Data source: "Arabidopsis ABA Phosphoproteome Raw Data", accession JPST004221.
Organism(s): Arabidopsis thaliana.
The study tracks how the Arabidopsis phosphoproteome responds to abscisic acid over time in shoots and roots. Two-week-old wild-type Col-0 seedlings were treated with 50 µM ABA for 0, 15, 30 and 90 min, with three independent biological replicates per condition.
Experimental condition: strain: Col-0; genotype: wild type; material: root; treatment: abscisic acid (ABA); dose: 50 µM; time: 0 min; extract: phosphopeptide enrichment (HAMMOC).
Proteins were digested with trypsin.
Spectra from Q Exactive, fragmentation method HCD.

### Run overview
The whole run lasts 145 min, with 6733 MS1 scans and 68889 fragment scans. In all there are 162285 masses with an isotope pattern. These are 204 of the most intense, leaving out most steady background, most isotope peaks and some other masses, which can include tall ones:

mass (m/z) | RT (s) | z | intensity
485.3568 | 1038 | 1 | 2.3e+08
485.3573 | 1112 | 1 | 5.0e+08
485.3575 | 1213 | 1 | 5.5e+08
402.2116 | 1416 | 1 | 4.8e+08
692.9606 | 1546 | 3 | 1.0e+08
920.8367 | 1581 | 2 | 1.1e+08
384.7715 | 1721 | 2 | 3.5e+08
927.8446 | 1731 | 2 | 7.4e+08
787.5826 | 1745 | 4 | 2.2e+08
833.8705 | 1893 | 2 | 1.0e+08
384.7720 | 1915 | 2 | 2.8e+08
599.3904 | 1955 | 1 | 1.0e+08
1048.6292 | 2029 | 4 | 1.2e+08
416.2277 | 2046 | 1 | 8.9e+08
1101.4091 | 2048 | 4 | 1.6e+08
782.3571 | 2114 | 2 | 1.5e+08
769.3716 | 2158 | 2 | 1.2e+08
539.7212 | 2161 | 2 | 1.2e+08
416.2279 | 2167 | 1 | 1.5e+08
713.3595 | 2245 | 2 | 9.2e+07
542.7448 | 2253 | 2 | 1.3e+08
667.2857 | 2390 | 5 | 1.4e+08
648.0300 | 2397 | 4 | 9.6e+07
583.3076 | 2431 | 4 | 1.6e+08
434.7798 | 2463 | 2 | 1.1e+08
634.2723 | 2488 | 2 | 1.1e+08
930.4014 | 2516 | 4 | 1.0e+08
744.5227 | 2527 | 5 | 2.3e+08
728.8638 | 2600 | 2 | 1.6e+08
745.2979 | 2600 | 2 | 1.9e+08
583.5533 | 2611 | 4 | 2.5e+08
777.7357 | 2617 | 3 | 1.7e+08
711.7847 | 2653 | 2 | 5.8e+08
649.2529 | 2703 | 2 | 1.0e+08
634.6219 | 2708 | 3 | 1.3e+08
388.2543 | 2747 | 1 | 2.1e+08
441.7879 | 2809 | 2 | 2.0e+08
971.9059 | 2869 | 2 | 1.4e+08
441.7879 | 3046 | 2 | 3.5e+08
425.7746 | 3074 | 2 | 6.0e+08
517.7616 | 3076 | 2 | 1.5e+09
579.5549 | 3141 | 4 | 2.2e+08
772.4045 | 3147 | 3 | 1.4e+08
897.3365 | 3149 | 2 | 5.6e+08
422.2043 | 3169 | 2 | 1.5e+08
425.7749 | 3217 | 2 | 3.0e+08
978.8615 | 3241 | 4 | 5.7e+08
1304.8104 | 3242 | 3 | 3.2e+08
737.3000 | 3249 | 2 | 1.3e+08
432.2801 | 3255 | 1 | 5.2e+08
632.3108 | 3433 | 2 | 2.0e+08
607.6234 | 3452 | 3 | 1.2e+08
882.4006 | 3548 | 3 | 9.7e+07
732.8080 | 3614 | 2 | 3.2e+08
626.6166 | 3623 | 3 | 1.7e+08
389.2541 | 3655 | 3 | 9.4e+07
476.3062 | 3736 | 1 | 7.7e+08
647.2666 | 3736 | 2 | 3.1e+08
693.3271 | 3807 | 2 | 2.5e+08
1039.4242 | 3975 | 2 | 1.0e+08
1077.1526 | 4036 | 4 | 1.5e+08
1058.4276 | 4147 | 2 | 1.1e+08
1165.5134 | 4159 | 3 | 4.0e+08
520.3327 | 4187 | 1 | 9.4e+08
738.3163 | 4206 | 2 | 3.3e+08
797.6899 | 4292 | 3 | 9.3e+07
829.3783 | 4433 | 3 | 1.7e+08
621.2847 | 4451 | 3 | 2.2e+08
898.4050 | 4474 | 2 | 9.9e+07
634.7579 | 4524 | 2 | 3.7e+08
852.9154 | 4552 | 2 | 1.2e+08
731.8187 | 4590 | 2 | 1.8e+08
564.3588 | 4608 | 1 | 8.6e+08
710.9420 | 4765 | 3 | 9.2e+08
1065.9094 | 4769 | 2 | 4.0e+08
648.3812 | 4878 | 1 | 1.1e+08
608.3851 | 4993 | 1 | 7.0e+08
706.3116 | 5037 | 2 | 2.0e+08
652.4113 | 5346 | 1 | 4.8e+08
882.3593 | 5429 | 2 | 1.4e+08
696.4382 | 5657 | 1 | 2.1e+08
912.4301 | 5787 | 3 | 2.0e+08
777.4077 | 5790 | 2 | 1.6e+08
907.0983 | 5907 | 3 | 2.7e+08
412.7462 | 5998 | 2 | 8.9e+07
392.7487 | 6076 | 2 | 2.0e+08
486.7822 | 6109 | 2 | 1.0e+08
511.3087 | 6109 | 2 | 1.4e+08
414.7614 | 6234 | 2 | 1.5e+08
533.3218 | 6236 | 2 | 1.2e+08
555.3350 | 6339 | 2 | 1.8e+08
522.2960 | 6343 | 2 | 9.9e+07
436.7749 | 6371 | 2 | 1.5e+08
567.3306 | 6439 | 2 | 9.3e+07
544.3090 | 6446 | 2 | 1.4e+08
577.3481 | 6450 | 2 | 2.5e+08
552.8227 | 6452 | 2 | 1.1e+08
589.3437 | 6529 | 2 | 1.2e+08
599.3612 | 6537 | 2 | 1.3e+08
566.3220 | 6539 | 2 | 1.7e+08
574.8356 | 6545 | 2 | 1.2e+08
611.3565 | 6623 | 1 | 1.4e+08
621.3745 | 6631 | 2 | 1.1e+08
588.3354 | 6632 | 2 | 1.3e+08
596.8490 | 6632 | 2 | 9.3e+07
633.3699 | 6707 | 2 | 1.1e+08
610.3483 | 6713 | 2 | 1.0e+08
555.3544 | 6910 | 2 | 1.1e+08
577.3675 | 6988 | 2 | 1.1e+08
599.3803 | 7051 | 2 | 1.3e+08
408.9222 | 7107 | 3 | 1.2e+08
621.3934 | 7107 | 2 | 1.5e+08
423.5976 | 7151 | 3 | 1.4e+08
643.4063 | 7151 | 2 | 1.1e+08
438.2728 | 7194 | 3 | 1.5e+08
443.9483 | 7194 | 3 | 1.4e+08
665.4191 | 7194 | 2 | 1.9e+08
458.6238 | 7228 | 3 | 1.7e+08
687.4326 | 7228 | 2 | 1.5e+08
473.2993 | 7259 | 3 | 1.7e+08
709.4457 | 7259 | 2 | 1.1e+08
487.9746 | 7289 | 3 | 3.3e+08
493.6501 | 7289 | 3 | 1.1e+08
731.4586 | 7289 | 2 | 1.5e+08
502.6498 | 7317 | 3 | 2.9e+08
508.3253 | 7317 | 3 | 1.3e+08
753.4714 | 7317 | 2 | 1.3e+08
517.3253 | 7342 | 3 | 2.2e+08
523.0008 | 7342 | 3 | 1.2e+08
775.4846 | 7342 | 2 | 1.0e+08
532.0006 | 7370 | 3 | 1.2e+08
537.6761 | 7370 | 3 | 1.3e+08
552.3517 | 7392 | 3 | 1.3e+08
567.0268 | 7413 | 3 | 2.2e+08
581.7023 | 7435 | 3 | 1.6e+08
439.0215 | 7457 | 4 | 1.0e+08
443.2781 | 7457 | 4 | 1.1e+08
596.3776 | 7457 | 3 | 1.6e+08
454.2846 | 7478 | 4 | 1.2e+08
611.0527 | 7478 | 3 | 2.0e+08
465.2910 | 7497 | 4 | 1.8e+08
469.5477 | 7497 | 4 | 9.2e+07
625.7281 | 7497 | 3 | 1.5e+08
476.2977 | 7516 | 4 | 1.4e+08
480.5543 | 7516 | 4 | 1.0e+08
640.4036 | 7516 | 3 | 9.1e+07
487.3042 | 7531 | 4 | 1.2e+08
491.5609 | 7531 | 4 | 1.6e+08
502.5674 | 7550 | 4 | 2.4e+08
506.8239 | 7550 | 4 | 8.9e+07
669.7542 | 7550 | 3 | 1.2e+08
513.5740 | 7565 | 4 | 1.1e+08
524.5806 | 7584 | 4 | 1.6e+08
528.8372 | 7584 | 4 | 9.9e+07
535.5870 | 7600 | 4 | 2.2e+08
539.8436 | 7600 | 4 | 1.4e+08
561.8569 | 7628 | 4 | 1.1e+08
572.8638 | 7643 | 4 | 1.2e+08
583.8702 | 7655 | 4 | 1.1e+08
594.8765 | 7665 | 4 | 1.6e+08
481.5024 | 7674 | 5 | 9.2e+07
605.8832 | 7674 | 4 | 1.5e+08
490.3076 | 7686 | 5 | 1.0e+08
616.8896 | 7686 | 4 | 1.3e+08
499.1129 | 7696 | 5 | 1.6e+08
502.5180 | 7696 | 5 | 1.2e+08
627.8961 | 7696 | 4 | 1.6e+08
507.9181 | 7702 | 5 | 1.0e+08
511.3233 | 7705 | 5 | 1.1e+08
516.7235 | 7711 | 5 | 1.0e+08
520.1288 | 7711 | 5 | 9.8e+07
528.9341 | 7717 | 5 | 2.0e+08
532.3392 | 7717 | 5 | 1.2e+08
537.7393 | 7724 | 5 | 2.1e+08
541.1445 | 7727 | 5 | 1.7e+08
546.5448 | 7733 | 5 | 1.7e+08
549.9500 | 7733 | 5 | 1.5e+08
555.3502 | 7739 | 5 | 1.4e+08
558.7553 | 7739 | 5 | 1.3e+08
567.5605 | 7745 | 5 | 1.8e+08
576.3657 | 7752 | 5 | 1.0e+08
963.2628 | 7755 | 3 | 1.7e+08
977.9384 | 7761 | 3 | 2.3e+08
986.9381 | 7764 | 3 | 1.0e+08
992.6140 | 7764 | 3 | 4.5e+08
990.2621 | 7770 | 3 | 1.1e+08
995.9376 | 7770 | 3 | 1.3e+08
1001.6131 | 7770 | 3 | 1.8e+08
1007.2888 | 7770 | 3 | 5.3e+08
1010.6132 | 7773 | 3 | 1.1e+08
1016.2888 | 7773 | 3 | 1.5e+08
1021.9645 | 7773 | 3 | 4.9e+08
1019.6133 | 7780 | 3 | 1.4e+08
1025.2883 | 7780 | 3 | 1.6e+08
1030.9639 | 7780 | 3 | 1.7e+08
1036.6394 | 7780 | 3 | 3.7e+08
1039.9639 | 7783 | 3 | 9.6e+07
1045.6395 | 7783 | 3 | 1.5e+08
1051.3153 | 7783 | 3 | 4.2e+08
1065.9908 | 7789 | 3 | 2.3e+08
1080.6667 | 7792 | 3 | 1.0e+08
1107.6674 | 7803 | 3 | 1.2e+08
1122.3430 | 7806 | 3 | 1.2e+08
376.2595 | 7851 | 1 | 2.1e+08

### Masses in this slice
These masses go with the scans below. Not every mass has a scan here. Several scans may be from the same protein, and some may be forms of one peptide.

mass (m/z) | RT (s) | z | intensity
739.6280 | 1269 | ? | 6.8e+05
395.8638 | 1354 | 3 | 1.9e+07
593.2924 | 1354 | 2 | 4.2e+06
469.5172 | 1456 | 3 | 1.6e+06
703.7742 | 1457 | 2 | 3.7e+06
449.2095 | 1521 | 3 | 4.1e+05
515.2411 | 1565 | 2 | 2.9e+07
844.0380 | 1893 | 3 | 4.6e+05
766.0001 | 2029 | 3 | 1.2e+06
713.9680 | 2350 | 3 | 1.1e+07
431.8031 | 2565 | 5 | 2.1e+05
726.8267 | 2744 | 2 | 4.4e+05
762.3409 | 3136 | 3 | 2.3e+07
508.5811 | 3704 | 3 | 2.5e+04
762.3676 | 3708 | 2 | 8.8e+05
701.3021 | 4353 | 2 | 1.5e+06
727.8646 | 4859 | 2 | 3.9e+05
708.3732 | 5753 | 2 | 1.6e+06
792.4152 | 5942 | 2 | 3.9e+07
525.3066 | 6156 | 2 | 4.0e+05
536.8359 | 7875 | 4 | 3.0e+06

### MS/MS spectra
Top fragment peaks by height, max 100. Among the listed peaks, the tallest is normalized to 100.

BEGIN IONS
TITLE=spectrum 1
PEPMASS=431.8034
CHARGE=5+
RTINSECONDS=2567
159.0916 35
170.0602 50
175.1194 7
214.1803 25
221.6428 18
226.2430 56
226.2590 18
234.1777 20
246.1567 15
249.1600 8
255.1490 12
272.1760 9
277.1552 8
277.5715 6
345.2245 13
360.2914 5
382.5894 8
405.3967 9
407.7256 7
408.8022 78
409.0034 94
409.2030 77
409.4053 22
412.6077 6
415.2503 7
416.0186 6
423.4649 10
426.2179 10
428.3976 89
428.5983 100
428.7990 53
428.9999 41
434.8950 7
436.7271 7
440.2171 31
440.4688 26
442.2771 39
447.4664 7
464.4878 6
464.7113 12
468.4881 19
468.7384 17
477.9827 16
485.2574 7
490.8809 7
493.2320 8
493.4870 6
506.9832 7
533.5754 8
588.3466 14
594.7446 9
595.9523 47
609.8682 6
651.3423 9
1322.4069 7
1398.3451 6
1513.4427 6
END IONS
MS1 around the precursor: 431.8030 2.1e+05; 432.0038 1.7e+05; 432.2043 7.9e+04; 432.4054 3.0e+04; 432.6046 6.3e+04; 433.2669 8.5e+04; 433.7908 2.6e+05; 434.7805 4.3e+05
Labelled peaks: {"175.12": "y1 +R", "246.16": "y2 +A", "345.22": "y3 +V", "442.28": "y4 +P", "221.64": "y4 2+", "407.73": "y7 2+ +DEK", "651.34": "y12 2+", "272.18": "a2", "428.40": "precursor-NH3 5+", "159.09": "immonium W", "428.60": "precursor-NH3 5+ isotope", "428.80": "precursor-NH3 5+ 2nd isotope", "429.00": "precursor-NH3 5+ 3rd isotope"}
Call: WLSS(+79.97)HYHGGVHDEKPVAR
Confidence: very low, 35%
Alternative assignments: WLS(+79.97)SHYHGGVHDEKPVAR [very low, 35%]; WLSSHY(+79.97)HGGVHDEKPVAR [very low, 15%]
From: ADP-ribosylation factor GTPase-activating protein AGD1 (AGD1, Q9FIT8)

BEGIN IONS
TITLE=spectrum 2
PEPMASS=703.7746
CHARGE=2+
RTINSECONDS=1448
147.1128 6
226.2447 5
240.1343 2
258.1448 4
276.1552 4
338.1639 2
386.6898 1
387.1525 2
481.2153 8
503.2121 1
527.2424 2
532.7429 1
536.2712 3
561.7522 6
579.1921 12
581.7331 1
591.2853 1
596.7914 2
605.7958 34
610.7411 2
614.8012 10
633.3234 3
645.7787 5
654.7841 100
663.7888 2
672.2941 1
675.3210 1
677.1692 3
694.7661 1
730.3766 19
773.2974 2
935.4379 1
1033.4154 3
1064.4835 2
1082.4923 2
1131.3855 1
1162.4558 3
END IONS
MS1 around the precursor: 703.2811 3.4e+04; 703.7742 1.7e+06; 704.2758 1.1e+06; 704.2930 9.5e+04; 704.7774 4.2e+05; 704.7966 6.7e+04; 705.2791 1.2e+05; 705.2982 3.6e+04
Labelled peaks: {"147.11": "y1 +K", "276.16": "y2 +E", "536.27": "y4 +PY", "633.32": "y5 +P", "730.38": "y6 +P", "527.24": "y8 2+ +RS(+79.97)", "610.74": "y9 2+ +S(+79.97)", "677.17": "b5", "1131.39": "b9", "258.14": "y2-H2O", "561.75": "y9-H3PO4 2+", "579.19": "b5-H3PO4", "773.30": "b7-H3PO4", "387.15": "b7-H3PO4 2+", "1033.42": "b9-H3PO4", "1162.46": "b10-H3PO4", "581.73": "b10-H3PO4 2+", "654.78": "precursor-H3PO4 2+", "694.77": "precursor-H2O 2+"}
Call: GES(+79.97)RS(+79.97)PPPYEK
Confidence: high, 99%
Alternative assignments: none in contention
From: Serine/arginine-rich splicing factor RS41 (RS41, P92966)

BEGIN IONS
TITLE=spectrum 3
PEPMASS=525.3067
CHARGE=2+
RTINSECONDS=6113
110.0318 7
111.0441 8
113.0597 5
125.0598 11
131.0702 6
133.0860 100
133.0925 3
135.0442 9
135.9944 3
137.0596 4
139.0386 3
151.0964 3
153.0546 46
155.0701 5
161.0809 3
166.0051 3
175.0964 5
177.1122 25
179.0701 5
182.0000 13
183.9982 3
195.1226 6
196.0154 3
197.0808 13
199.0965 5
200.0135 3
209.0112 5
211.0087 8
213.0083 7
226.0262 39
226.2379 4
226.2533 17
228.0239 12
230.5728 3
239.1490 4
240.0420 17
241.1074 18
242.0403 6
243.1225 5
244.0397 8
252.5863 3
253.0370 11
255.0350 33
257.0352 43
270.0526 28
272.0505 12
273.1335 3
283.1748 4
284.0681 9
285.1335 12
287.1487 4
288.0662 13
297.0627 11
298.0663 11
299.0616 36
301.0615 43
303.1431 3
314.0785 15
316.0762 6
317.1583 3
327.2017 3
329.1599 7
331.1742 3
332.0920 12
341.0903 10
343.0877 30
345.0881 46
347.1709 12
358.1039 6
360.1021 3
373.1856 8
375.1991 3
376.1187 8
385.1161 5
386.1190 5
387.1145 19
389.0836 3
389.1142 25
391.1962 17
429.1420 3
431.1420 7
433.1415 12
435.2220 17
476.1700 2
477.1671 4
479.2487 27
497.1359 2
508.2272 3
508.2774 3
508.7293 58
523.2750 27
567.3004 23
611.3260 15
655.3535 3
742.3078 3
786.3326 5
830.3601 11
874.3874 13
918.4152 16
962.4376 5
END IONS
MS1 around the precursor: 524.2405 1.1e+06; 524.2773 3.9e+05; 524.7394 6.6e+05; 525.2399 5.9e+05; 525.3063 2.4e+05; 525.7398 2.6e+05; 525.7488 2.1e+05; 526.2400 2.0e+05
Labelled peaks: no ion series assigned
Call: no peptide assigned

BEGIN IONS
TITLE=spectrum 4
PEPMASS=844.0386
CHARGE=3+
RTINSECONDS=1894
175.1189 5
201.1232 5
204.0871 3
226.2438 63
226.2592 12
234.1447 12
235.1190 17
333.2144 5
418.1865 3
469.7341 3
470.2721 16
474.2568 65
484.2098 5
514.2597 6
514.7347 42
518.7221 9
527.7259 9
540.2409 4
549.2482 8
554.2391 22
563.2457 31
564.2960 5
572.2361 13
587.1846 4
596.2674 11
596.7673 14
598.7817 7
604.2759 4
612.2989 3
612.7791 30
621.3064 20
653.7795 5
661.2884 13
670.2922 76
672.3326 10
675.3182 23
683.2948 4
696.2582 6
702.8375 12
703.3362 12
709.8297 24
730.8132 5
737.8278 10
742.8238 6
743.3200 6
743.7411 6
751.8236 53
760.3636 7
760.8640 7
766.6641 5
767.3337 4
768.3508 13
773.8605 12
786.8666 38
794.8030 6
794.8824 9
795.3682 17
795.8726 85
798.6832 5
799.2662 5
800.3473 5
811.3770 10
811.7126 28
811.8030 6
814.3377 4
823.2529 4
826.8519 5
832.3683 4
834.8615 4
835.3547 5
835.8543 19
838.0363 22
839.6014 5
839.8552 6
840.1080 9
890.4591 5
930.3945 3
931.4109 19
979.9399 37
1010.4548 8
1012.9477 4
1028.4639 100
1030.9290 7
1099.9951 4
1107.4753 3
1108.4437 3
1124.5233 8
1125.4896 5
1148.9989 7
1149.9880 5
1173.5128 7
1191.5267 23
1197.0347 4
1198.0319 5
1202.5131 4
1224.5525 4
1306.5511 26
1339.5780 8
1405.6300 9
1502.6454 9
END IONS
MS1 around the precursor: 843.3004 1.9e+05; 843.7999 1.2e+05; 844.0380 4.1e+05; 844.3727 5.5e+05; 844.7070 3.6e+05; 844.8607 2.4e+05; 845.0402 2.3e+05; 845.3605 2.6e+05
Labelled peaks: {"234.14": "y2 +SK", "333.21": "y3 +V", "470.27": "y4 +H", "672.33": "y6 +SD", "931.41": "y9 +SGD", "1028.46": "y10 +P", "514.73": "y10 2+", "1191.53": "y11 +Y", "596.27": "y11 2+", "1306.55": "y12 +D", "653.78": "y12 2+", "1405.63": "y13 +V", "979.94": "y19 2+", "1197.03": "y22 2+ +PRT(+79.97)", "235.12": "b2 +HP", "572.24": "b4 +RT(+79.97)", "484.21": "b8 2+", "527.73": "b9 2+ +S", "1125.49": "b10 +A", "563.25": "b10 2+", "1224.55": "b11 +V", "612.78": "b11 2+", "1339.58": "b12 +D", "670.29": "b12 2+", "1502.65": "b13 +Y", "751.82": "b13 2+", "800.35": "b14 2+ +P", "1030.93": "b19 2+", "1010.45": "y10-H2O", "1173.51": "y11-H2O", "474.26": "b4-H3PO4", "835.35": "b7-H2O", "418.19": "b7-H2O 2+", "518.72": "b9-H2O 2+", "1107.48": "b10-H2O", "1108.44": "b10-NH3", "514.26": "b10-H3PO4 2+", "554.24": "b10-H2O 2+", "621.31": "b12-H3PO4 2+", "661.29": "b12-H2O 2+", "702.84": "b13-H3PO4 2+", "742.82": "b13-H2O 2+", "743.32": "b13-NH3 2+", "794.88": "b15-H3PO4 2+", "834.86": "b15-H2O 2+", "1100.00": "b21-H3PO4 2+", "811.38": "precursor-H3PO4 3+", "838.04": "precursor-H2O 3+", "596.77": "y11 2+ isotope", "703.34": "b13-H3PO4 2+ isotope", "811.71": "precursor-H3PO4 3+ isotope"}
Call: HPRT(+79.97)PPSNSAVDYPSGDSDHVSK
Confidence: high, 99%
Alternative assignments: none in contention
From: Topless-related protein 1 (TPR1, Q0WV90)

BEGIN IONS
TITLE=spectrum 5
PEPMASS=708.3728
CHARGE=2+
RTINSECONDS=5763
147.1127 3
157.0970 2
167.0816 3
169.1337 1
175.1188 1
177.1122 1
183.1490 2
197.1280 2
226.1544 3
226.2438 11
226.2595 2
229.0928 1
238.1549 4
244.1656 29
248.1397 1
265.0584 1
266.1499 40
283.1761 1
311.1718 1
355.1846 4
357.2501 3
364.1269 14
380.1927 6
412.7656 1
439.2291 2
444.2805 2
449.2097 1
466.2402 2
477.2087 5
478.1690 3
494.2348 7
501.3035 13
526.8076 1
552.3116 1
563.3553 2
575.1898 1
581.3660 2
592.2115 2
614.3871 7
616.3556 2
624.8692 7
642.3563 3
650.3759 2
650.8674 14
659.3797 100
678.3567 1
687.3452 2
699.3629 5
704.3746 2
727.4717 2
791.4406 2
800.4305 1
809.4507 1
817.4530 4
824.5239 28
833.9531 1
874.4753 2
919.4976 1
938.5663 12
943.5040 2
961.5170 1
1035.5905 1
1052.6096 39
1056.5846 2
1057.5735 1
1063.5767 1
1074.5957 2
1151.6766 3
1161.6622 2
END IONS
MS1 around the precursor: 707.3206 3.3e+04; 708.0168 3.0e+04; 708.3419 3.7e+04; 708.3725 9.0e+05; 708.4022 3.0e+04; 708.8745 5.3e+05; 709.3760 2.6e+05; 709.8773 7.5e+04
Labelled peaks: {"147.11": "y1 +K", "244.17": "y2 +P", "357.25": "y3 +L", "444.28": "y4 +S", "501.30": "y5 +G", "614.39": "y6 +L", "727.47": "y7 +L", "824.52": "y8 +P", "412.77": "y8 2+", "938.57": "y9 +N", "1052.61": "y10 +N", "526.81": "y10 2+", "1151.68": "y11 +V", "624.87": "y12 2+ +P", "265.06": "b2 +S(+79.97)P", "364.13": "b3 +V", "478.17": "b4 +N", "592.21": "b5 +N", "226.15": "y2-H2O", "1035.59": "y10-NH3", "616.36": "y12-NH3 2+", "167.08": "b2-H3PO4", "266.15": "b3-H3PO4", "380.19": "b4-H3PO4", "494.23": "b5-H3PO4", "575.19": "b5-NH3", "704.37": "b7-H3PO4", "817.45": "b8-H3PO4", "874.48": "b9-H3PO4", "961.52": "b10-H3PO4", "1074.60": "b11-H3PO4", "659.38": "precursor-H3PO4 2+", "699.36": "precursor-H2O 2+", "169.13": "int(PV-CO)", "197.13": "int(PV)", "229.09": "int(NN)", "311.17": "int(PVN)", "439.23": "int(NNPL)", "581.37": "int(PLLGSL)"}
Call: S(+79.97)PVNNPLLGSLPK
Confidence: high, 99%
Alternative assignments: none in contention
From: Topless-related protein 1 (TPR1, Q0WV90)

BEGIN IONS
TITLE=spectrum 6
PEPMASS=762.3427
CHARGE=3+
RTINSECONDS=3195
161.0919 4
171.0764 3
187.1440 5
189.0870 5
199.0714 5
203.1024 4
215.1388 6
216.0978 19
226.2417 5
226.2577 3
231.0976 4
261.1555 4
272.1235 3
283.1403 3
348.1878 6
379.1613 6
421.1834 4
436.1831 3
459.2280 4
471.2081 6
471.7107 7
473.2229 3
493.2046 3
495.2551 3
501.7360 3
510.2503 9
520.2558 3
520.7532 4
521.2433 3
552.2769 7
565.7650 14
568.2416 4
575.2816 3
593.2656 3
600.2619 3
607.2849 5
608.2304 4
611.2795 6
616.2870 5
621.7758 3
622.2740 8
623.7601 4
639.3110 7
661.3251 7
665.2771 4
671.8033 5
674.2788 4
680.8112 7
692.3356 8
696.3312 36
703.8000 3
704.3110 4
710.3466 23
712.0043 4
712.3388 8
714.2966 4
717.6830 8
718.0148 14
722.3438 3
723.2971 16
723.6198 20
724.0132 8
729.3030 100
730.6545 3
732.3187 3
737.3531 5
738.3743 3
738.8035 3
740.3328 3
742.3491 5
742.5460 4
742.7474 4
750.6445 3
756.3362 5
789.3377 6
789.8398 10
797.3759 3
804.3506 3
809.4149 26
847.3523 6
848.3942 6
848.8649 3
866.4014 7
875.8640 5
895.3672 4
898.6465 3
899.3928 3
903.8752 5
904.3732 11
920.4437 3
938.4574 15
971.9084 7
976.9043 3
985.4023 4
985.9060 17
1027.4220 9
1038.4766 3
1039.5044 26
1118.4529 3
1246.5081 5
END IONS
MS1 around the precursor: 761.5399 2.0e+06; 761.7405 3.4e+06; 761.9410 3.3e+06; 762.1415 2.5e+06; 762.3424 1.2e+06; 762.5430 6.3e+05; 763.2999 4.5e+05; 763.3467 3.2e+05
Labelled peaks: {"261.16": "y2 +NK", "348.19": "y3 +S", "495.26": "y4 +F", "552.28": "y5 +G", "639.31": "y6 +S", "696.33": "y7 +G", "809.41": "y8 +L", "938.46": "y9 +E", "1039.50": "y10 +T", "520.26": "y10 2+", "661.33": "y13 2+ +PGQ", "611.28": "b6", "710.35": "b7 +V", "797.38": "b8 +S", "1118.45": "b11 +S(+79.97)PG", "1246.51": "b12 +Q", "623.76": "b12 2+", "674.28": "b13 2+ +T", "738.80": "b14 2+ +E", "920.44": "y9-H2O", "575.28": "y11-H2O 2+", "593.27": "b6-H2O", "692.34": "b7-H2O", "866.40": "b9-H3PO4", "665.28": "b13-H2O 2+", "756.34": "precursor-H2O 3+", "283.14": "int(PGQ)", "379.16": "int(SGFS)", "520.75": "y10 2+ isotope"}
Call: VSGHETVSS(+79.97)PGQTELGSGFSNK
Confidence: high, 98%
Alternative assignments: none in contention
From: Growth-regulating factor 1 (GRF1, O81001)

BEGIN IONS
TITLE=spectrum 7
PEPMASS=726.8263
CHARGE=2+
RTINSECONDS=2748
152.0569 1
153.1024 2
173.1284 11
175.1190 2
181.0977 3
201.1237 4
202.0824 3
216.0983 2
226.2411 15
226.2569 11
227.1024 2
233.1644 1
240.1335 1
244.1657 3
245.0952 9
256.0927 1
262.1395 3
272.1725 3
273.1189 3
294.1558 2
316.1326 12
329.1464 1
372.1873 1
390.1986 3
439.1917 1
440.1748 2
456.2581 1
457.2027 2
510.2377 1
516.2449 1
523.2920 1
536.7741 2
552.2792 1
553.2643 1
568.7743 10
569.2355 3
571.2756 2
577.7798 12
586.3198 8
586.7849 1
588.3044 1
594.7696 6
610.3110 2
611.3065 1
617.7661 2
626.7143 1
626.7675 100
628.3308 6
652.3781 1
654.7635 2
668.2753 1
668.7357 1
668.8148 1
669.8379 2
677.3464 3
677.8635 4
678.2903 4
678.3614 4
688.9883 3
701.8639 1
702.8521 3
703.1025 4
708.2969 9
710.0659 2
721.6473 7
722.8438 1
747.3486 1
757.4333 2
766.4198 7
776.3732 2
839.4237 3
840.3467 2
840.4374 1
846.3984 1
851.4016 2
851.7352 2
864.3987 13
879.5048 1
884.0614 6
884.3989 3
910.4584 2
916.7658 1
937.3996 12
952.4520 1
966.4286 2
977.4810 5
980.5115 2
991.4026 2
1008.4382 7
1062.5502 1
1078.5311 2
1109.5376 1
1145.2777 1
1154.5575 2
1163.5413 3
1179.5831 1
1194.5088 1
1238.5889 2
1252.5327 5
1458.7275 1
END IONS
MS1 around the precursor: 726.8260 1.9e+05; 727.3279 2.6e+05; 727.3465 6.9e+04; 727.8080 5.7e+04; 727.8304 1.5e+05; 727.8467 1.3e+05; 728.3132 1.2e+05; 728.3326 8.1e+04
Labelled peaks: {"262.14": "y2 +DK", "390.20": "y3 +Q", "586.32": "y5 +PV", "840.35": "y7 +SS(+79.97)", "937.40": "y8 +P", "1008.44": "y9 +A", "1252.53": "y11 +PM(+15.99)", "626.77": "y11 2+", "201.12": "b2 +SI", "516.24": "b5 +PM(+15.99)A", "372.19": "y3-H2O", "839.42": "y8-H3PO4", "910.46": "y9-H3PO4", "991.40": "y9-NH3", "569.24": "y10-H2O 2+", "1154.56": "y11-H3PO4", "577.78": "y11-H3PO4 2+", "594.77": "y11-CH4SO 2+", "617.77": "y11-H2O 2+", "173.13": "a2", "245.10": "int(PM(+15.99))", "316.13": "int(PM(+15.99)A)"}
Call: SIPM(+15.99)APSS(+79.97)PVQDK
Confidence: medium, 70%
Alternative assignments: SIPM(+15.99)APS(+79.97)SPVQDK [very low, 25%]
From: Growth-regulating factor 1 (GRF1, O81001)

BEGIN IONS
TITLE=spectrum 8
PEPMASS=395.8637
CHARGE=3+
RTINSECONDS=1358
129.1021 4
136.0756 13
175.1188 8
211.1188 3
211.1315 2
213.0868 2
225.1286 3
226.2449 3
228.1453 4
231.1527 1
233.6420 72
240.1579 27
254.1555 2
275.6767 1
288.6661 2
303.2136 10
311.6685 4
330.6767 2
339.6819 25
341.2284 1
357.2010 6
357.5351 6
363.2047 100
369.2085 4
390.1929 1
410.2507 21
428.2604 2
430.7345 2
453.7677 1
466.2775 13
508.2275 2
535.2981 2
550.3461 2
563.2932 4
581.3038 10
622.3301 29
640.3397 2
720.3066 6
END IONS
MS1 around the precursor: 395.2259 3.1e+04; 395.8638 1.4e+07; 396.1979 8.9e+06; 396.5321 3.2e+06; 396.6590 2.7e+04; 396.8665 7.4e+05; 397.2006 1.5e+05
Labelled peaks: {"175.12": "y1 +R", "303.21": "y2 +K", "466.28": "y3 +Y", "233.64": "y3 2+", "581.30": "y4 +D", "339.68": "y5 2+ +P", "228.15": "b2 +AR", "341.23": "b3 +L", "508.23": "b4 +S(+79.97)", "720.31": "b6 +PD", "225.13": "y3-NH3 2+", "563.29": "y4-H2O", "330.68": "y5-H2O 2+", "430.73": "y7-H3PO4 2+", "211.12": "b2-NH3", "410.25": "b4-H3PO4", "254.16": "b5-H3PO4 2+", "622.33": "b6-H3PO4", "311.67": "b6-H3PO4 2+", "363.20": "precursor-H3PO4 3+", "213.09": "int(PD)", "136.08": "immonium Y"}
Call: ARLS(+79.97)PDYKR
Confidence: high, 99%
Alternative assignments: none in contention
From: Serine/arginine-rich splicing factor RS41 (RS41, P92966)

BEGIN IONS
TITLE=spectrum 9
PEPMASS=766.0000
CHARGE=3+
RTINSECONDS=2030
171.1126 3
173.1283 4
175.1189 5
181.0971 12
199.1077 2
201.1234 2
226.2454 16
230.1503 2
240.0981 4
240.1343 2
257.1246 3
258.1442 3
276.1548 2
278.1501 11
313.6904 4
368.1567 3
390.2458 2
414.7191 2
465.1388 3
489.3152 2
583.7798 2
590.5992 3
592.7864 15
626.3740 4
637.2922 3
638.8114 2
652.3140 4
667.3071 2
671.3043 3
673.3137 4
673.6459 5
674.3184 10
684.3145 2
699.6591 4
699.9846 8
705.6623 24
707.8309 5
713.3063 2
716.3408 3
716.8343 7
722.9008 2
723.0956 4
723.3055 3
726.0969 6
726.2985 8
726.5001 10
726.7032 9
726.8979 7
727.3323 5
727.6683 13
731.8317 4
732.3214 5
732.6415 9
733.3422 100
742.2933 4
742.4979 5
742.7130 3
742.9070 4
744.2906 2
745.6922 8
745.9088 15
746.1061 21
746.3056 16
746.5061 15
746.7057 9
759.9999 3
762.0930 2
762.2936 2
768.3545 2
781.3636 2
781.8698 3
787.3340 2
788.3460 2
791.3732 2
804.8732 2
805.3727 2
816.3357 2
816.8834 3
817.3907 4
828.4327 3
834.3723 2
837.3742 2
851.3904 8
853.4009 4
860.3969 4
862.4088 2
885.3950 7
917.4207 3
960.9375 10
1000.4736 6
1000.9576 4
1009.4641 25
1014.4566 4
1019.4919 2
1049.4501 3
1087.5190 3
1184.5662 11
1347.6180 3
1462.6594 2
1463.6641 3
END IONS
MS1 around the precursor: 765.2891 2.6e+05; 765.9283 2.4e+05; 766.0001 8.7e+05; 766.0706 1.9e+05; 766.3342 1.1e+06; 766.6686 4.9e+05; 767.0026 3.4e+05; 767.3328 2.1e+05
Labelled peaks: {"175.12": "y1 +R", "390.25": "y3 +SK", "489.32": "y4 +V", "626.37": "y5 +H", "313.69": "y5 2+", "828.43": "y7 +SD", "414.72": "y7 2+", "1000.47": "y9 +GD", "1087.52": "y10 +S", "1184.57": "y11 +P", "592.79": "y11 2+", "1347.62": "y12 +Y", "674.32": "y12 2+", "1462.66": "y13 +D", "731.83": "y13 2+", "781.36": "y14 2+ +V", "816.88": "y15 2+ +A", "860.40": "y16 2+ +S", "917.42": "y17 2+ +N", "960.94": "y18 2+ +S", "1009.46": "y19 2+ +P", "673.31": "y19 3+", "705.66": "y20 3+ +P", "583.78": "y11-H2O 2+", "1000.96": "y19-NH3 2+", "181.10": "b2-H3PO4", "278.15": "b3-H3PO4", "637.29": "b7-H3PO4", "816.34": "b8-H2O", "851.39": "b9-H3PO4", "1014.46": "b10-H3PO4", "733.34": "precursor-H3PO4 3+", "760.00": "precursor-H2O 3+", "171.11": "int(AV)", "240.13": "int(SAV-H2O)", "258.14": "int(SAV)", "673.65": "y19 3+ isotope", "781.87": "y14 2+ isotope", "817.39": "y15 2+ isotope", "1463.66": "y13 isotope"}
Call: T(+79.97)PPSNSAVDYPSGDSDHVSKR
Confidence: high, 99%
Alternative assignments: none in contention
From: Topless-related protein 1 (TPR1, Q0WV90)

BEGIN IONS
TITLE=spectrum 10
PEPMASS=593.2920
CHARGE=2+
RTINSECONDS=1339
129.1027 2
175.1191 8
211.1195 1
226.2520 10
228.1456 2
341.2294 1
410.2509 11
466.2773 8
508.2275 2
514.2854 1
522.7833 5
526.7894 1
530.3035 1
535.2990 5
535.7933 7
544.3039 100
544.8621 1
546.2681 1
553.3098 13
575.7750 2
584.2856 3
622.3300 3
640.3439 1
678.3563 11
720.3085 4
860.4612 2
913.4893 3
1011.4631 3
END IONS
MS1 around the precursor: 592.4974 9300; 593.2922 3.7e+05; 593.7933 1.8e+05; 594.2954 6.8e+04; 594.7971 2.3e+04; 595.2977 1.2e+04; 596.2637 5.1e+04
Same neutral mass as scan 8, at another charge and at about the same time. The peaks in common include scan 8's b2, b3, b4, b6, y1 and y3.
Labelled peaks: {"175.12": "y1 +R", "466.28": "y3 +YK", "678.36": "y5 +PD", "228.15": "b2 +AR", "341.23": "b3 +L", "508.23": "b4 +S(+79.97)", "720.31": "b6 +PD", "1011.46": "b8 +YK", "860.46": "y7-H3PO4", "211.12": "b2-NH3", "410.25": "b4-H3PO4", "622.33": "b6-H3PO4", "913.49": "b8-H3PO4", "544.30": "precursor-H3PO4 2+", "584.29": "precursor-H2O 2+"}
Call: ARLS(+79.97)PDYKR
Confidence: high, 99%
Alternative assignments: none in contention
From: Serine/arginine-rich splicing factor RS41 (RS41, P92966)

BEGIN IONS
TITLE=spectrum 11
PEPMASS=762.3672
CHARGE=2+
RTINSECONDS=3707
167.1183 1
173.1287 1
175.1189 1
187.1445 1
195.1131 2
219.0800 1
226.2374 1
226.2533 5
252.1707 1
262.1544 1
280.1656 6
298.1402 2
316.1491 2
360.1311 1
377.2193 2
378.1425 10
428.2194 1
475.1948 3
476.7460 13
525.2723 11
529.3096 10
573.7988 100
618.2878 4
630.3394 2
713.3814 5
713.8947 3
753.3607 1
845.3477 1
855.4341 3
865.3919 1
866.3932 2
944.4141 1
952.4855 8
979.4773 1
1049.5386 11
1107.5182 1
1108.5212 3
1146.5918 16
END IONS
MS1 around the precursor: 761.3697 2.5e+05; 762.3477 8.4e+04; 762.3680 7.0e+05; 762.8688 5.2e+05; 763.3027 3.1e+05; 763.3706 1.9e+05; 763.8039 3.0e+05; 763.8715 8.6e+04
Labelled peaks: {"175.12": "y1 +R", "262.15": "y2 +S", "529.31": "y5 +PVA", "855.43": "y8 +PND", "428.22": "y8 2+", "952.49": "y9 +P", "476.75": "y9 2+", "1049.54": "y10 +P", "525.27": "y10 2+", "1146.59": "y11 +P", "573.80": "y11 2+", "630.34": "y12 2+ +L", "378.14": "b3 +S(+79.97)PL", "475.19": "b4 +P", "280.17": "b3-H3PO4", "360.13": "b3-H2O", "377.22": "b4-H3PO4", "713.38": "precursor-H3PO4 2+", "753.36": "precursor-H2O 2+", "167.12": "int(PP-CO)", "195.11": "int(PP)", "618.29": "int(PPPPND)"}
Call: S(+79.97)PLPPPPNDPVASR
Confidence: high, 99%
Alternative assignments: none in contention
From: Uncharacterized protein At1g03900 (At1g03900, Q681Q7)

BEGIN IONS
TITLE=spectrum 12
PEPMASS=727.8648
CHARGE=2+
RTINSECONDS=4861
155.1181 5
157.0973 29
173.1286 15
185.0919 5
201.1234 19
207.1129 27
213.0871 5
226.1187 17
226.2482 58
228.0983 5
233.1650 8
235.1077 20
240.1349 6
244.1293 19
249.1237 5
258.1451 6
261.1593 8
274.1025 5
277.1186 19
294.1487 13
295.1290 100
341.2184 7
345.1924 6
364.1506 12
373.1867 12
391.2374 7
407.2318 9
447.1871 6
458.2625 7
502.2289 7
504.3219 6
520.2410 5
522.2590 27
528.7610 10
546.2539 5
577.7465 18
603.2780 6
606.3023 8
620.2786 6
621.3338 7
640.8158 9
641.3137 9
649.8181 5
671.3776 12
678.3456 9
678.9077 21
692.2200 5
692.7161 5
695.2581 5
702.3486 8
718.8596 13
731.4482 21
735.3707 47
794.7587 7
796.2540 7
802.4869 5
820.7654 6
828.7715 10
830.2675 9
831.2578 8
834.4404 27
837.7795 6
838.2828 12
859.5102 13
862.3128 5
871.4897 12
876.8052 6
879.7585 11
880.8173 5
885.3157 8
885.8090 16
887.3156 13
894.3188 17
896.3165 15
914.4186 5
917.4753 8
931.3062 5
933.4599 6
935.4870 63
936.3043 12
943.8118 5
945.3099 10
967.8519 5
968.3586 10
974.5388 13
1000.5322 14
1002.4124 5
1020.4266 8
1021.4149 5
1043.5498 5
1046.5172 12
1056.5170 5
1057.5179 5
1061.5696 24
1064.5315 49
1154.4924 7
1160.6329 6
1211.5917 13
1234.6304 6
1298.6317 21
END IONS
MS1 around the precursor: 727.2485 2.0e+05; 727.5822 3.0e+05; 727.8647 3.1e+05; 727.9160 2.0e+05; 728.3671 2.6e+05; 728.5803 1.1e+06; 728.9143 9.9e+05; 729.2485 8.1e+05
Labelled peaks: {"294.15": "y2 +M(+15.99)K", "407.23": "y3 +L", "522.26": "y4 +D", "621.33": "y5 +V", "735.37": "y6 +N", "834.44": "y7 +V", "935.49": "y8 +T", "1064.53": "y9 +E", "1211.59": "y10 +F", "606.30": "y10 2+", "1298.63": "y11 +S", "649.82": "y11 2+", "157.10": "b2 +GV", "244.13": "b3 +S", "520.24": "b5 +FE", "933.46": "b9", "277.12": "y2-NH3", "458.26": "y4-CH4SO", "671.38": "y6-CH4SO", "871.49": "y8-CH4SO", "917.48": "y8-H2O", "1000.53": "y9-CH4SO", "1046.52": "y9-H2O", "1234.63": "y11-CH4SO", "640.82": "y11-H2O 2+", "226.12": "b3-H2O", "373.19": "b4-H2O", "502.23": "b5-H2O", "603.28": "b6-H2O", "702.35": "b7-H2O", "718.86": "precursor-H2O 2+", "364.15": "int(SFE)", "641.31": "y11-H2O 2+ isotope"}
Call: GVSFETVNVDLM(+15.99)K
Confidence: high, 99%
Alternative assignments: none in contention
From: Glutathione S-transferase F10 (GSTF10, P42761)

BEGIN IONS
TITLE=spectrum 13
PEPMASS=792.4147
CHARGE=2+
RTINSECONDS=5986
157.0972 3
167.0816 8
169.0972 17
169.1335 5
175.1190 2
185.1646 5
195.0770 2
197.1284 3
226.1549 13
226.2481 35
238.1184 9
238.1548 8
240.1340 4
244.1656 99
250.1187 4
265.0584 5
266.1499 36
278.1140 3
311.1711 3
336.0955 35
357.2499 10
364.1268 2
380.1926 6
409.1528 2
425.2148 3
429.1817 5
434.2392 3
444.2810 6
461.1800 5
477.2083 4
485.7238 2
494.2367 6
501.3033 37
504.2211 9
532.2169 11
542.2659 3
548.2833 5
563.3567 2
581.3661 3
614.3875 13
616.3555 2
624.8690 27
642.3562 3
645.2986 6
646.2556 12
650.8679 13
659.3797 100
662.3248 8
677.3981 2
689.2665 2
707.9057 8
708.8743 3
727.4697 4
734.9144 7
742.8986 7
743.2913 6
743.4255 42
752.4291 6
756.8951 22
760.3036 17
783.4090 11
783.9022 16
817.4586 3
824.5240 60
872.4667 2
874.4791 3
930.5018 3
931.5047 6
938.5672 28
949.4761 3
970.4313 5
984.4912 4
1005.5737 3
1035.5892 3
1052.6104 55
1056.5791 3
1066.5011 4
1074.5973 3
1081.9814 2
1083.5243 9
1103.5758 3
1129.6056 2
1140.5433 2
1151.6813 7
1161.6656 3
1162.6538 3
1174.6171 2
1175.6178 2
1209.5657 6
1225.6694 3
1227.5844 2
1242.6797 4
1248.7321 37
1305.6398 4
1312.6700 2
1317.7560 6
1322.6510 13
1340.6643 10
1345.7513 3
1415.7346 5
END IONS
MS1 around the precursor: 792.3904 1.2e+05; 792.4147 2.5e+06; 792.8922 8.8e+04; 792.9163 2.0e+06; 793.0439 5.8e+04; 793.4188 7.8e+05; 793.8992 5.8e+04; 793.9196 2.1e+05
Against scan 5, the neutral mass is about 168.08 Da heavier. Shared peaks include that scan's y5, y6, y7, y8, y9, y10, y11 and y12 2+. Shifted by that mass: that scan's b3 to 532.22 (b5 here), b4 to 646.26 (b6 here), b5 to 760.30 (b7 here).
Labelled peaks: {"244.17": "y2 +PK", "357.25": "y3 +L", "444.28": "y4 +S", "501.30": "y5 +G", "614.39": "y6 +L", "727.47": "y7 +L", "824.52": "y8 +P", "938.57": "y9 +N", "1052.61": "y10 +N", "1151.68": "y11 +V", "1248.73": "y12 +P", "624.87": "y12 2+", "1415.73": "y13 +S(+79.97)", "756.90": "y14 2+ +P", "169.10": "b2 +AP", "336.10": "b3 +S(+79.97)", "532.22": "b5 +PV", "646.26": "b6 +N", "760.30": "b7 +N", "970.43": "b9 +PL", "1083.52": "b10 +L", "1140.54": "b11 +G", "1227.58": "b12 +S", "1340.66": "b13 +L", "226.15": "y2-H2O", "1035.59": "y10-NH3", "616.36": "y12-NH3 2+", "1317.76": "y13-H3PO4", "659.38": "y13-H3PO4 2+", "707.91": "y14-H3PO4 2+", "238.12": "b3-H3PO4", "434.24": "b5-H3PO4", "548.28": "b6-H3PO4", "662.32": "b7-H3PO4", "872.47": "b9-H3PO4", "1066.50": "b10-NH3", "1129.61": "b12-H3PO4", "1209.57": "b12-H2O", "1242.68": "b13-H3PO4", "1322.65": "b13-H2O", "504.22": "a5", "1312.67": "a13", "743.43": "precursor-H3PO4 2+", "783.41": "precursor-H2O 2+", "783.90": "precursor-NH3 2+", "169.13": "int(PV-CO)", "197.13": "int(PV)", "265.06": "int(PS(+79.97))", "311.17": "int(PVN)", "364.13": "int(S(+79.97)PV)", "425.21": "int(PVNN)", "461.18": "int(PS(+79.97)PV)", "581.37": "int(PLLGSL)", "689.27": "int(PS(+79.97)PVNN)"}
Call: APS(+79.97)PVNNPLLGSLPK
Confidence: high, 99%
Alternative assignments: none in contention
From: Topless-related protein 1 (TPR1, Q0WV90)

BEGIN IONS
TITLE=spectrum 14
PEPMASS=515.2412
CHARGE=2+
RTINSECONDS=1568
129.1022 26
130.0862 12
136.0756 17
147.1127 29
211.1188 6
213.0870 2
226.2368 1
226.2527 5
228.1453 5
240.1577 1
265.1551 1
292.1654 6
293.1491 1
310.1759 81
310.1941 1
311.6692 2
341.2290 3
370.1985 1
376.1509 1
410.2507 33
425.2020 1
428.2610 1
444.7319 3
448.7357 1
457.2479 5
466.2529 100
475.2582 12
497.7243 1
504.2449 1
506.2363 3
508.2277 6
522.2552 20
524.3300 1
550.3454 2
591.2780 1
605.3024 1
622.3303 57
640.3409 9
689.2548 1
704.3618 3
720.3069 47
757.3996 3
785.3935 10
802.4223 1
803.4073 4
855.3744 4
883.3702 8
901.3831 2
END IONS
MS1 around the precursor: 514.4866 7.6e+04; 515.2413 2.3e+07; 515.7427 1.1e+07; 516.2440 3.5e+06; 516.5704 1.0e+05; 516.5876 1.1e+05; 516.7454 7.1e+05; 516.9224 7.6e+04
Compared with scan 8, the neutral mass is about 156.10 Da lighter. The peaks in common include scan 8's b2, b3, b4 and b6. Shifted by that mass: scan 8's y2 to 147.11 (y1 here), y3 to 310.18 (y2 here), y4 to 425.20 (y3 here).
Labelled peaks: {"147.11": "y1 +K", "310.18": "y2 +Y", "425.20": "y3 +D", "522.26": "y4 +P", "689.25": "y5 +S(+79.97)", "228.15": "b2 +AR", "341.23": "b3 +L", "508.23": "b4 +S(+79.97)", "720.31": "b6 +PD", "883.37": "b7 +Y", "129.10": "y1-H2O", "130.09": "y1-NH3", "292.17": "y2-H2O", "293.15": "y2-NH3", "504.24": "y4-H2O", "591.28": "y5-H3PO4", "704.36": "y6-H3PO4", "211.12": "b2-NH3", "410.25": "b4-H3PO4", "622.33": "b6-H3PO4", "311.67": "b6-H3PO4 2+", "785.39": "b7-H3PO4", "855.37": "a7", "466.25": "precursor-H3PO4 2+", "506.24": "precursor-H2O 2+", "213.09": "int(PD)", "376.15": "int(PDY)", "136.08": "immonium Y"}
Call: ARLS(+79.97)PDYK
Confidence: high, 99%
Alternative assignments: none in contention
From: Serine/arginine-rich splicing factor RS41 (RS41, P92966)

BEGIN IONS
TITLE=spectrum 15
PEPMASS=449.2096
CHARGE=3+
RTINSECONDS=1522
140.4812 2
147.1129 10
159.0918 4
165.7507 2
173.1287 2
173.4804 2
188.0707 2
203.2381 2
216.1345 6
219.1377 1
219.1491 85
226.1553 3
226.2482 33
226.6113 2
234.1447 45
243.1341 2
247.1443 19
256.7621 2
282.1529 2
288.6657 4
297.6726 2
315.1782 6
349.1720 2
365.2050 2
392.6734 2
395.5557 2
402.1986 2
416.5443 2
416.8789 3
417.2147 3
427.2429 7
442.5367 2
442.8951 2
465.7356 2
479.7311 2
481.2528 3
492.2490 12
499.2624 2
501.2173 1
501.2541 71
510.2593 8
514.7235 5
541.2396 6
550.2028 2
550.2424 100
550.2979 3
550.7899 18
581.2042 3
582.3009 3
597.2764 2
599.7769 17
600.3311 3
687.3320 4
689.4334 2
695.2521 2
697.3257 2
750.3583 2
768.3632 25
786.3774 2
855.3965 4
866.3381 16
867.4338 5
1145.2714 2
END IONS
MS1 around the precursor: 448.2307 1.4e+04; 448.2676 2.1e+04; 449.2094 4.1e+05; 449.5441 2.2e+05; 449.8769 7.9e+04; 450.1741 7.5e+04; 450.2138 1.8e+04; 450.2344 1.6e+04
Labelled peaks: {"147.11": "y1 +K", "234.14": "y2 +S", "349.17": "y3 +D", "514.72": "y9 2+", "550.24": "y10 2+ +A", "599.78": "y11 2+ +V", "247.14": "b2 +FV", "216.13": "y2-H2O", "402.20": "y4-H2O", "687.33": "y7-H3PO4", "465.74": "y9-H3PO4 2+", "501.25": "y10-H3PO4 2+", "541.24": "y10-H2O 2+", "550.79": "y11-H3PO4 2+", "219.15": "a2", "315.18": "int(ASR)"}
Call: FVASRPS(+79.97)TADSK
Confidence: low, 50%
Alternative assignments: FVASRPST(+79.97)ADSK [very low, 20%]; FVAS(+79.97)RPSTADSK [very low, 20%]
From: Diacylglycerol kinase 3 (DGK3, Q8VZG1)

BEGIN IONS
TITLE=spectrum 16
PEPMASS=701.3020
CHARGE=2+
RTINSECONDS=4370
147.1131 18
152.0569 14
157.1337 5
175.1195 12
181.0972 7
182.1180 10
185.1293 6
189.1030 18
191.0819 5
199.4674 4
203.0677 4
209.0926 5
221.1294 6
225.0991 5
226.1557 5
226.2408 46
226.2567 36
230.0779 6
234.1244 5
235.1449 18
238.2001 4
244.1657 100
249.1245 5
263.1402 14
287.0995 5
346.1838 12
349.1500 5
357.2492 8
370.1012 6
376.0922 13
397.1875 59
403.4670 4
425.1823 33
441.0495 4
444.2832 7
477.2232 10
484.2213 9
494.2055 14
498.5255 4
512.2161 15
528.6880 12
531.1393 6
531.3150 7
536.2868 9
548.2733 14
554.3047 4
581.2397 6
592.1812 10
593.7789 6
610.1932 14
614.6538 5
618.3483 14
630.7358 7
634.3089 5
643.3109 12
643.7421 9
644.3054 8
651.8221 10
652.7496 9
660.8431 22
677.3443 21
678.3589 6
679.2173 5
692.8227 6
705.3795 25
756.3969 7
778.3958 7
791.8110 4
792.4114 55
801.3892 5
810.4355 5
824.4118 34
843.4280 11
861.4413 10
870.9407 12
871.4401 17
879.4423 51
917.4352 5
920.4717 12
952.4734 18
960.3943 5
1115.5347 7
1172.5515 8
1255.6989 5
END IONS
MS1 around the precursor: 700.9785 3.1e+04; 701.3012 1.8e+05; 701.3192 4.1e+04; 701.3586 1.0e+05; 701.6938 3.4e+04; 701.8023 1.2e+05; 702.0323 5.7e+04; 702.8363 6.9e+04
Labelled peaks: {"147.11": "y1 +K", "244.17": "y2 +P", "357.25": "y3 +L", "444.28": "y4 +S", "531.32": "y5 +S", "618.35": "y6 +S", "705.38": "y7 +S", "792.41": "y8 +S", "879.44": "y9 +S", "209.09": "b2 +(-17.03)-QP", "376.09": "b3 +S(+79.97)", "610.19": "b5 +FS", "226.16": "y2-H2O", "861.44": "y9-H2O", "548.27": "y11-H3PO4 2+", "191.08": "b2-H2O", "425.18": "b4-H3PO4", "512.22": "b5-H3PO4", "592.18": "b5-H2O", "679.22": "b6-H2O", "181.10": "a2"}
Call: (-17.03)-QPS(+79.97)FSSSSSSLPK
Confidence: high, 99%
Alternative assignments: none in contention
From: Protein TIFY 10A (TIFY10A, Q9LMA8)

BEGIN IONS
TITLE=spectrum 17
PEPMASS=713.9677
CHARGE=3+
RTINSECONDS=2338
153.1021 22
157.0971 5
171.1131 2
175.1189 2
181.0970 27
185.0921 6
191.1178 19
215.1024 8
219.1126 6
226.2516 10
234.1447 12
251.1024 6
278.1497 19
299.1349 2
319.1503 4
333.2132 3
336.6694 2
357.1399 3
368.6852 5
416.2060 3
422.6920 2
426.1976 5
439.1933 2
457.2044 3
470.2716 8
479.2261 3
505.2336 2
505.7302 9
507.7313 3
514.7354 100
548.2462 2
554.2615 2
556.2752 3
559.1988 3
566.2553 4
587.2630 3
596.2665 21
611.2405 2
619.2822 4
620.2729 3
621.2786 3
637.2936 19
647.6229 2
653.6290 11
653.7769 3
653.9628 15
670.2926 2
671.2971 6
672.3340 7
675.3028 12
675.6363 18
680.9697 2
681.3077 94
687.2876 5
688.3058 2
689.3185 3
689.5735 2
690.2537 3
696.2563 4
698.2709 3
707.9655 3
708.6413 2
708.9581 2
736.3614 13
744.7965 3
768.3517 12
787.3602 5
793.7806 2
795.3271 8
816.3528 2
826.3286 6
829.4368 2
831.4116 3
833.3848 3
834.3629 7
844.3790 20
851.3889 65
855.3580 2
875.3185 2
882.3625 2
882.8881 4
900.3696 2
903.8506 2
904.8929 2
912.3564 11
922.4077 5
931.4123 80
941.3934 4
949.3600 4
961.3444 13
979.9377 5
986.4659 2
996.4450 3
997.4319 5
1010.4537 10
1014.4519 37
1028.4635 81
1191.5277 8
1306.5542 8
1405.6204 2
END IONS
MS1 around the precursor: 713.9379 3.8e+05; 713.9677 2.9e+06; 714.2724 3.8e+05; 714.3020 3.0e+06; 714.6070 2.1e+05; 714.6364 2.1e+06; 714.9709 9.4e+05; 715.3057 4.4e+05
Compared with scan 9, the neutral mass is about 156.10 Da lighter. Moved by the same mass, divided by the ion's charge: scan 9's y3 to 234.14 (y2 here), y4 to 333.21 (y3 here), y5 to 470.27 (y4 here), y7 to 672.33 (y6 here), y7 2+ to 336.67 (y6 2+ here).
Labelled peaks: {"234.14": "y2 +SK", "333.21": "y3 +V", "470.27": "y4 +H", "672.33": "y6 +SD", "336.67": "y6 2+", "787.36": "y7 +D", "844.38": "y8 +G", "422.69": "y8 2+", "931.41": "y9 +S", "1028.46": "y10 +P", "514.74": "y10 2+", "1191.53": "y11 +Y", "596.27": "y11 2+", "1306.55": "y12 +D", "653.78": "y12 2+", "1405.62": "y13 +V", "882.89": "y17 2+", "621.28": "y18 3+ +P", "979.94": "y19 2+ +P", "653.63": "y19 3+", "949.36": "b9", "457.20": "y9-H2O 2+", "1010.45": "y10-H2O", "505.73": "y10-H2O 2+", "587.26": "y11-H2O 2+", "922.41": "y18-H2O 2+", "181.10": "b2-H3PO4", "278.15": "b3-H3PO4", "479.23": "b5-H3PO4", "566.26": "b6-H3PO4", "637.29": "b7-H3PO4", "736.36": "b8-H3PO4", "851.39": "b9-H3PO4", "1014.45": "b10-H3PO4", "855.36": "b17-H3PO4 2+", "904.89": "b18-H3PO4 2+", "681.31": "precursor-H3PO4 3+", "707.97": "precursor-H2O 3+", "157.10": "int(PS-CO)", "171.11": "int(AV)", "185.09": "int(PS)", "215.10": "int(VD)", "299.13": "int(PSN)", "357.14": "int(PSGD)", "439.19": "int(SDHV)", "556.28": "int(PSNSAV)", "559.20": "int(PSGDSD)", "653.96": "y19 3+ isotope"}
Call: T(+79.97)PPSNSAVDYPSGDSDHVSK
Confidence: high, 99%
Alternative assignments: none in contention
From: Topless-related protein 1 (TPR1, Q0WV90)

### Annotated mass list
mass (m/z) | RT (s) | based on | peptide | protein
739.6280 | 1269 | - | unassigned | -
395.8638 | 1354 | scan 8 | ARLS(+79.97)PDYKR | RS41
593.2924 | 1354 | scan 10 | ARLS(+79.97)PDYKR | RS41
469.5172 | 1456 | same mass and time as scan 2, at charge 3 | GES(+79.97)RS(+79.97)PPPYEK | RS41
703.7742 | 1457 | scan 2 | GES(+79.97)RS(+79.97)PPPYEK | RS41
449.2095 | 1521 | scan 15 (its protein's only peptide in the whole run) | FVASRPS(+79.97)TADSK (site uncertain) | DGK3 (rests on one peptide)
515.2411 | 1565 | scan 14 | ARLS(+79.97)PDYK | RS41
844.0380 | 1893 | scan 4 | HPRT(+79.97)PPSNSAVDYPSGDSDHVSK | TPR1
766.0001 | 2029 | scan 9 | T(+79.97)PPSNSAVDYPSGDSDHVSKR | TPR1
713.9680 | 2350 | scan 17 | T(+79.97)PPSNSAVDYPSGDSDHVSK | TPR1
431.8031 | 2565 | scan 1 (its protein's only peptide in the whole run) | WLSS(+79.97)HYHGGVHDEKPVAR (site uncertain) | AGD1 (rests on one peptide)
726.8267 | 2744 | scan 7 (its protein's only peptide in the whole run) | SIPM(+15.99)APSS(+79.97)PVQDK (site uncertain) | GRF1 (rests on one peptide)
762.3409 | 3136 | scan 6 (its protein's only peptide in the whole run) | VSGHETVSS(+79.97)PGQTELGSGFSNK | GRF1 (rests on one peptide)
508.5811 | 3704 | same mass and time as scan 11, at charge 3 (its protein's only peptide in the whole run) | S(+79.97)PLPPPPNDPVASR | At1g03900 (rests on one peptide)
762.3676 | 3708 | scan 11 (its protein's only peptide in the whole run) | S(+79.97)PLPPPPNDPVASR | At1g03900 (rests on one peptide)
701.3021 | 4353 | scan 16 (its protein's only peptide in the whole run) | (-17.03)-QPS(+79.97)FSSSSSSLPK | TIFY10A (rests on one peptide)
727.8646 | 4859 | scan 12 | GVSFETVNVDLM(+15.99)K | GSTF10
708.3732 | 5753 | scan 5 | S(+79.97)PVNNPLLGSLPK | TPR1
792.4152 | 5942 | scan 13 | APS(+79.97)PVNNPLLGSLPK | TPR1
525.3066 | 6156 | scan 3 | unassigned | -
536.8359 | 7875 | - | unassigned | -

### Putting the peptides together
- Scans 2, 8, 10 and 14: 3 peptides of Serine/arginine-rich splicing factor RS41 (RS41, P92966). These scans cover residues 236-244 and 270-280 of its 356 residues.
- Scans 4, 5, 9, 13 and 17: 5 peptides of Topless-related protein 1 (TPR1, Q0WV90). These scans cover residues 212-226 and 283-306 of its 1120 residues.
- Scans 6 and 7: 2 peptides of Growth-regulating factor 1 (GRF1, O81001). These scans cover residues 7-28 and 398-410 of its 530 residues.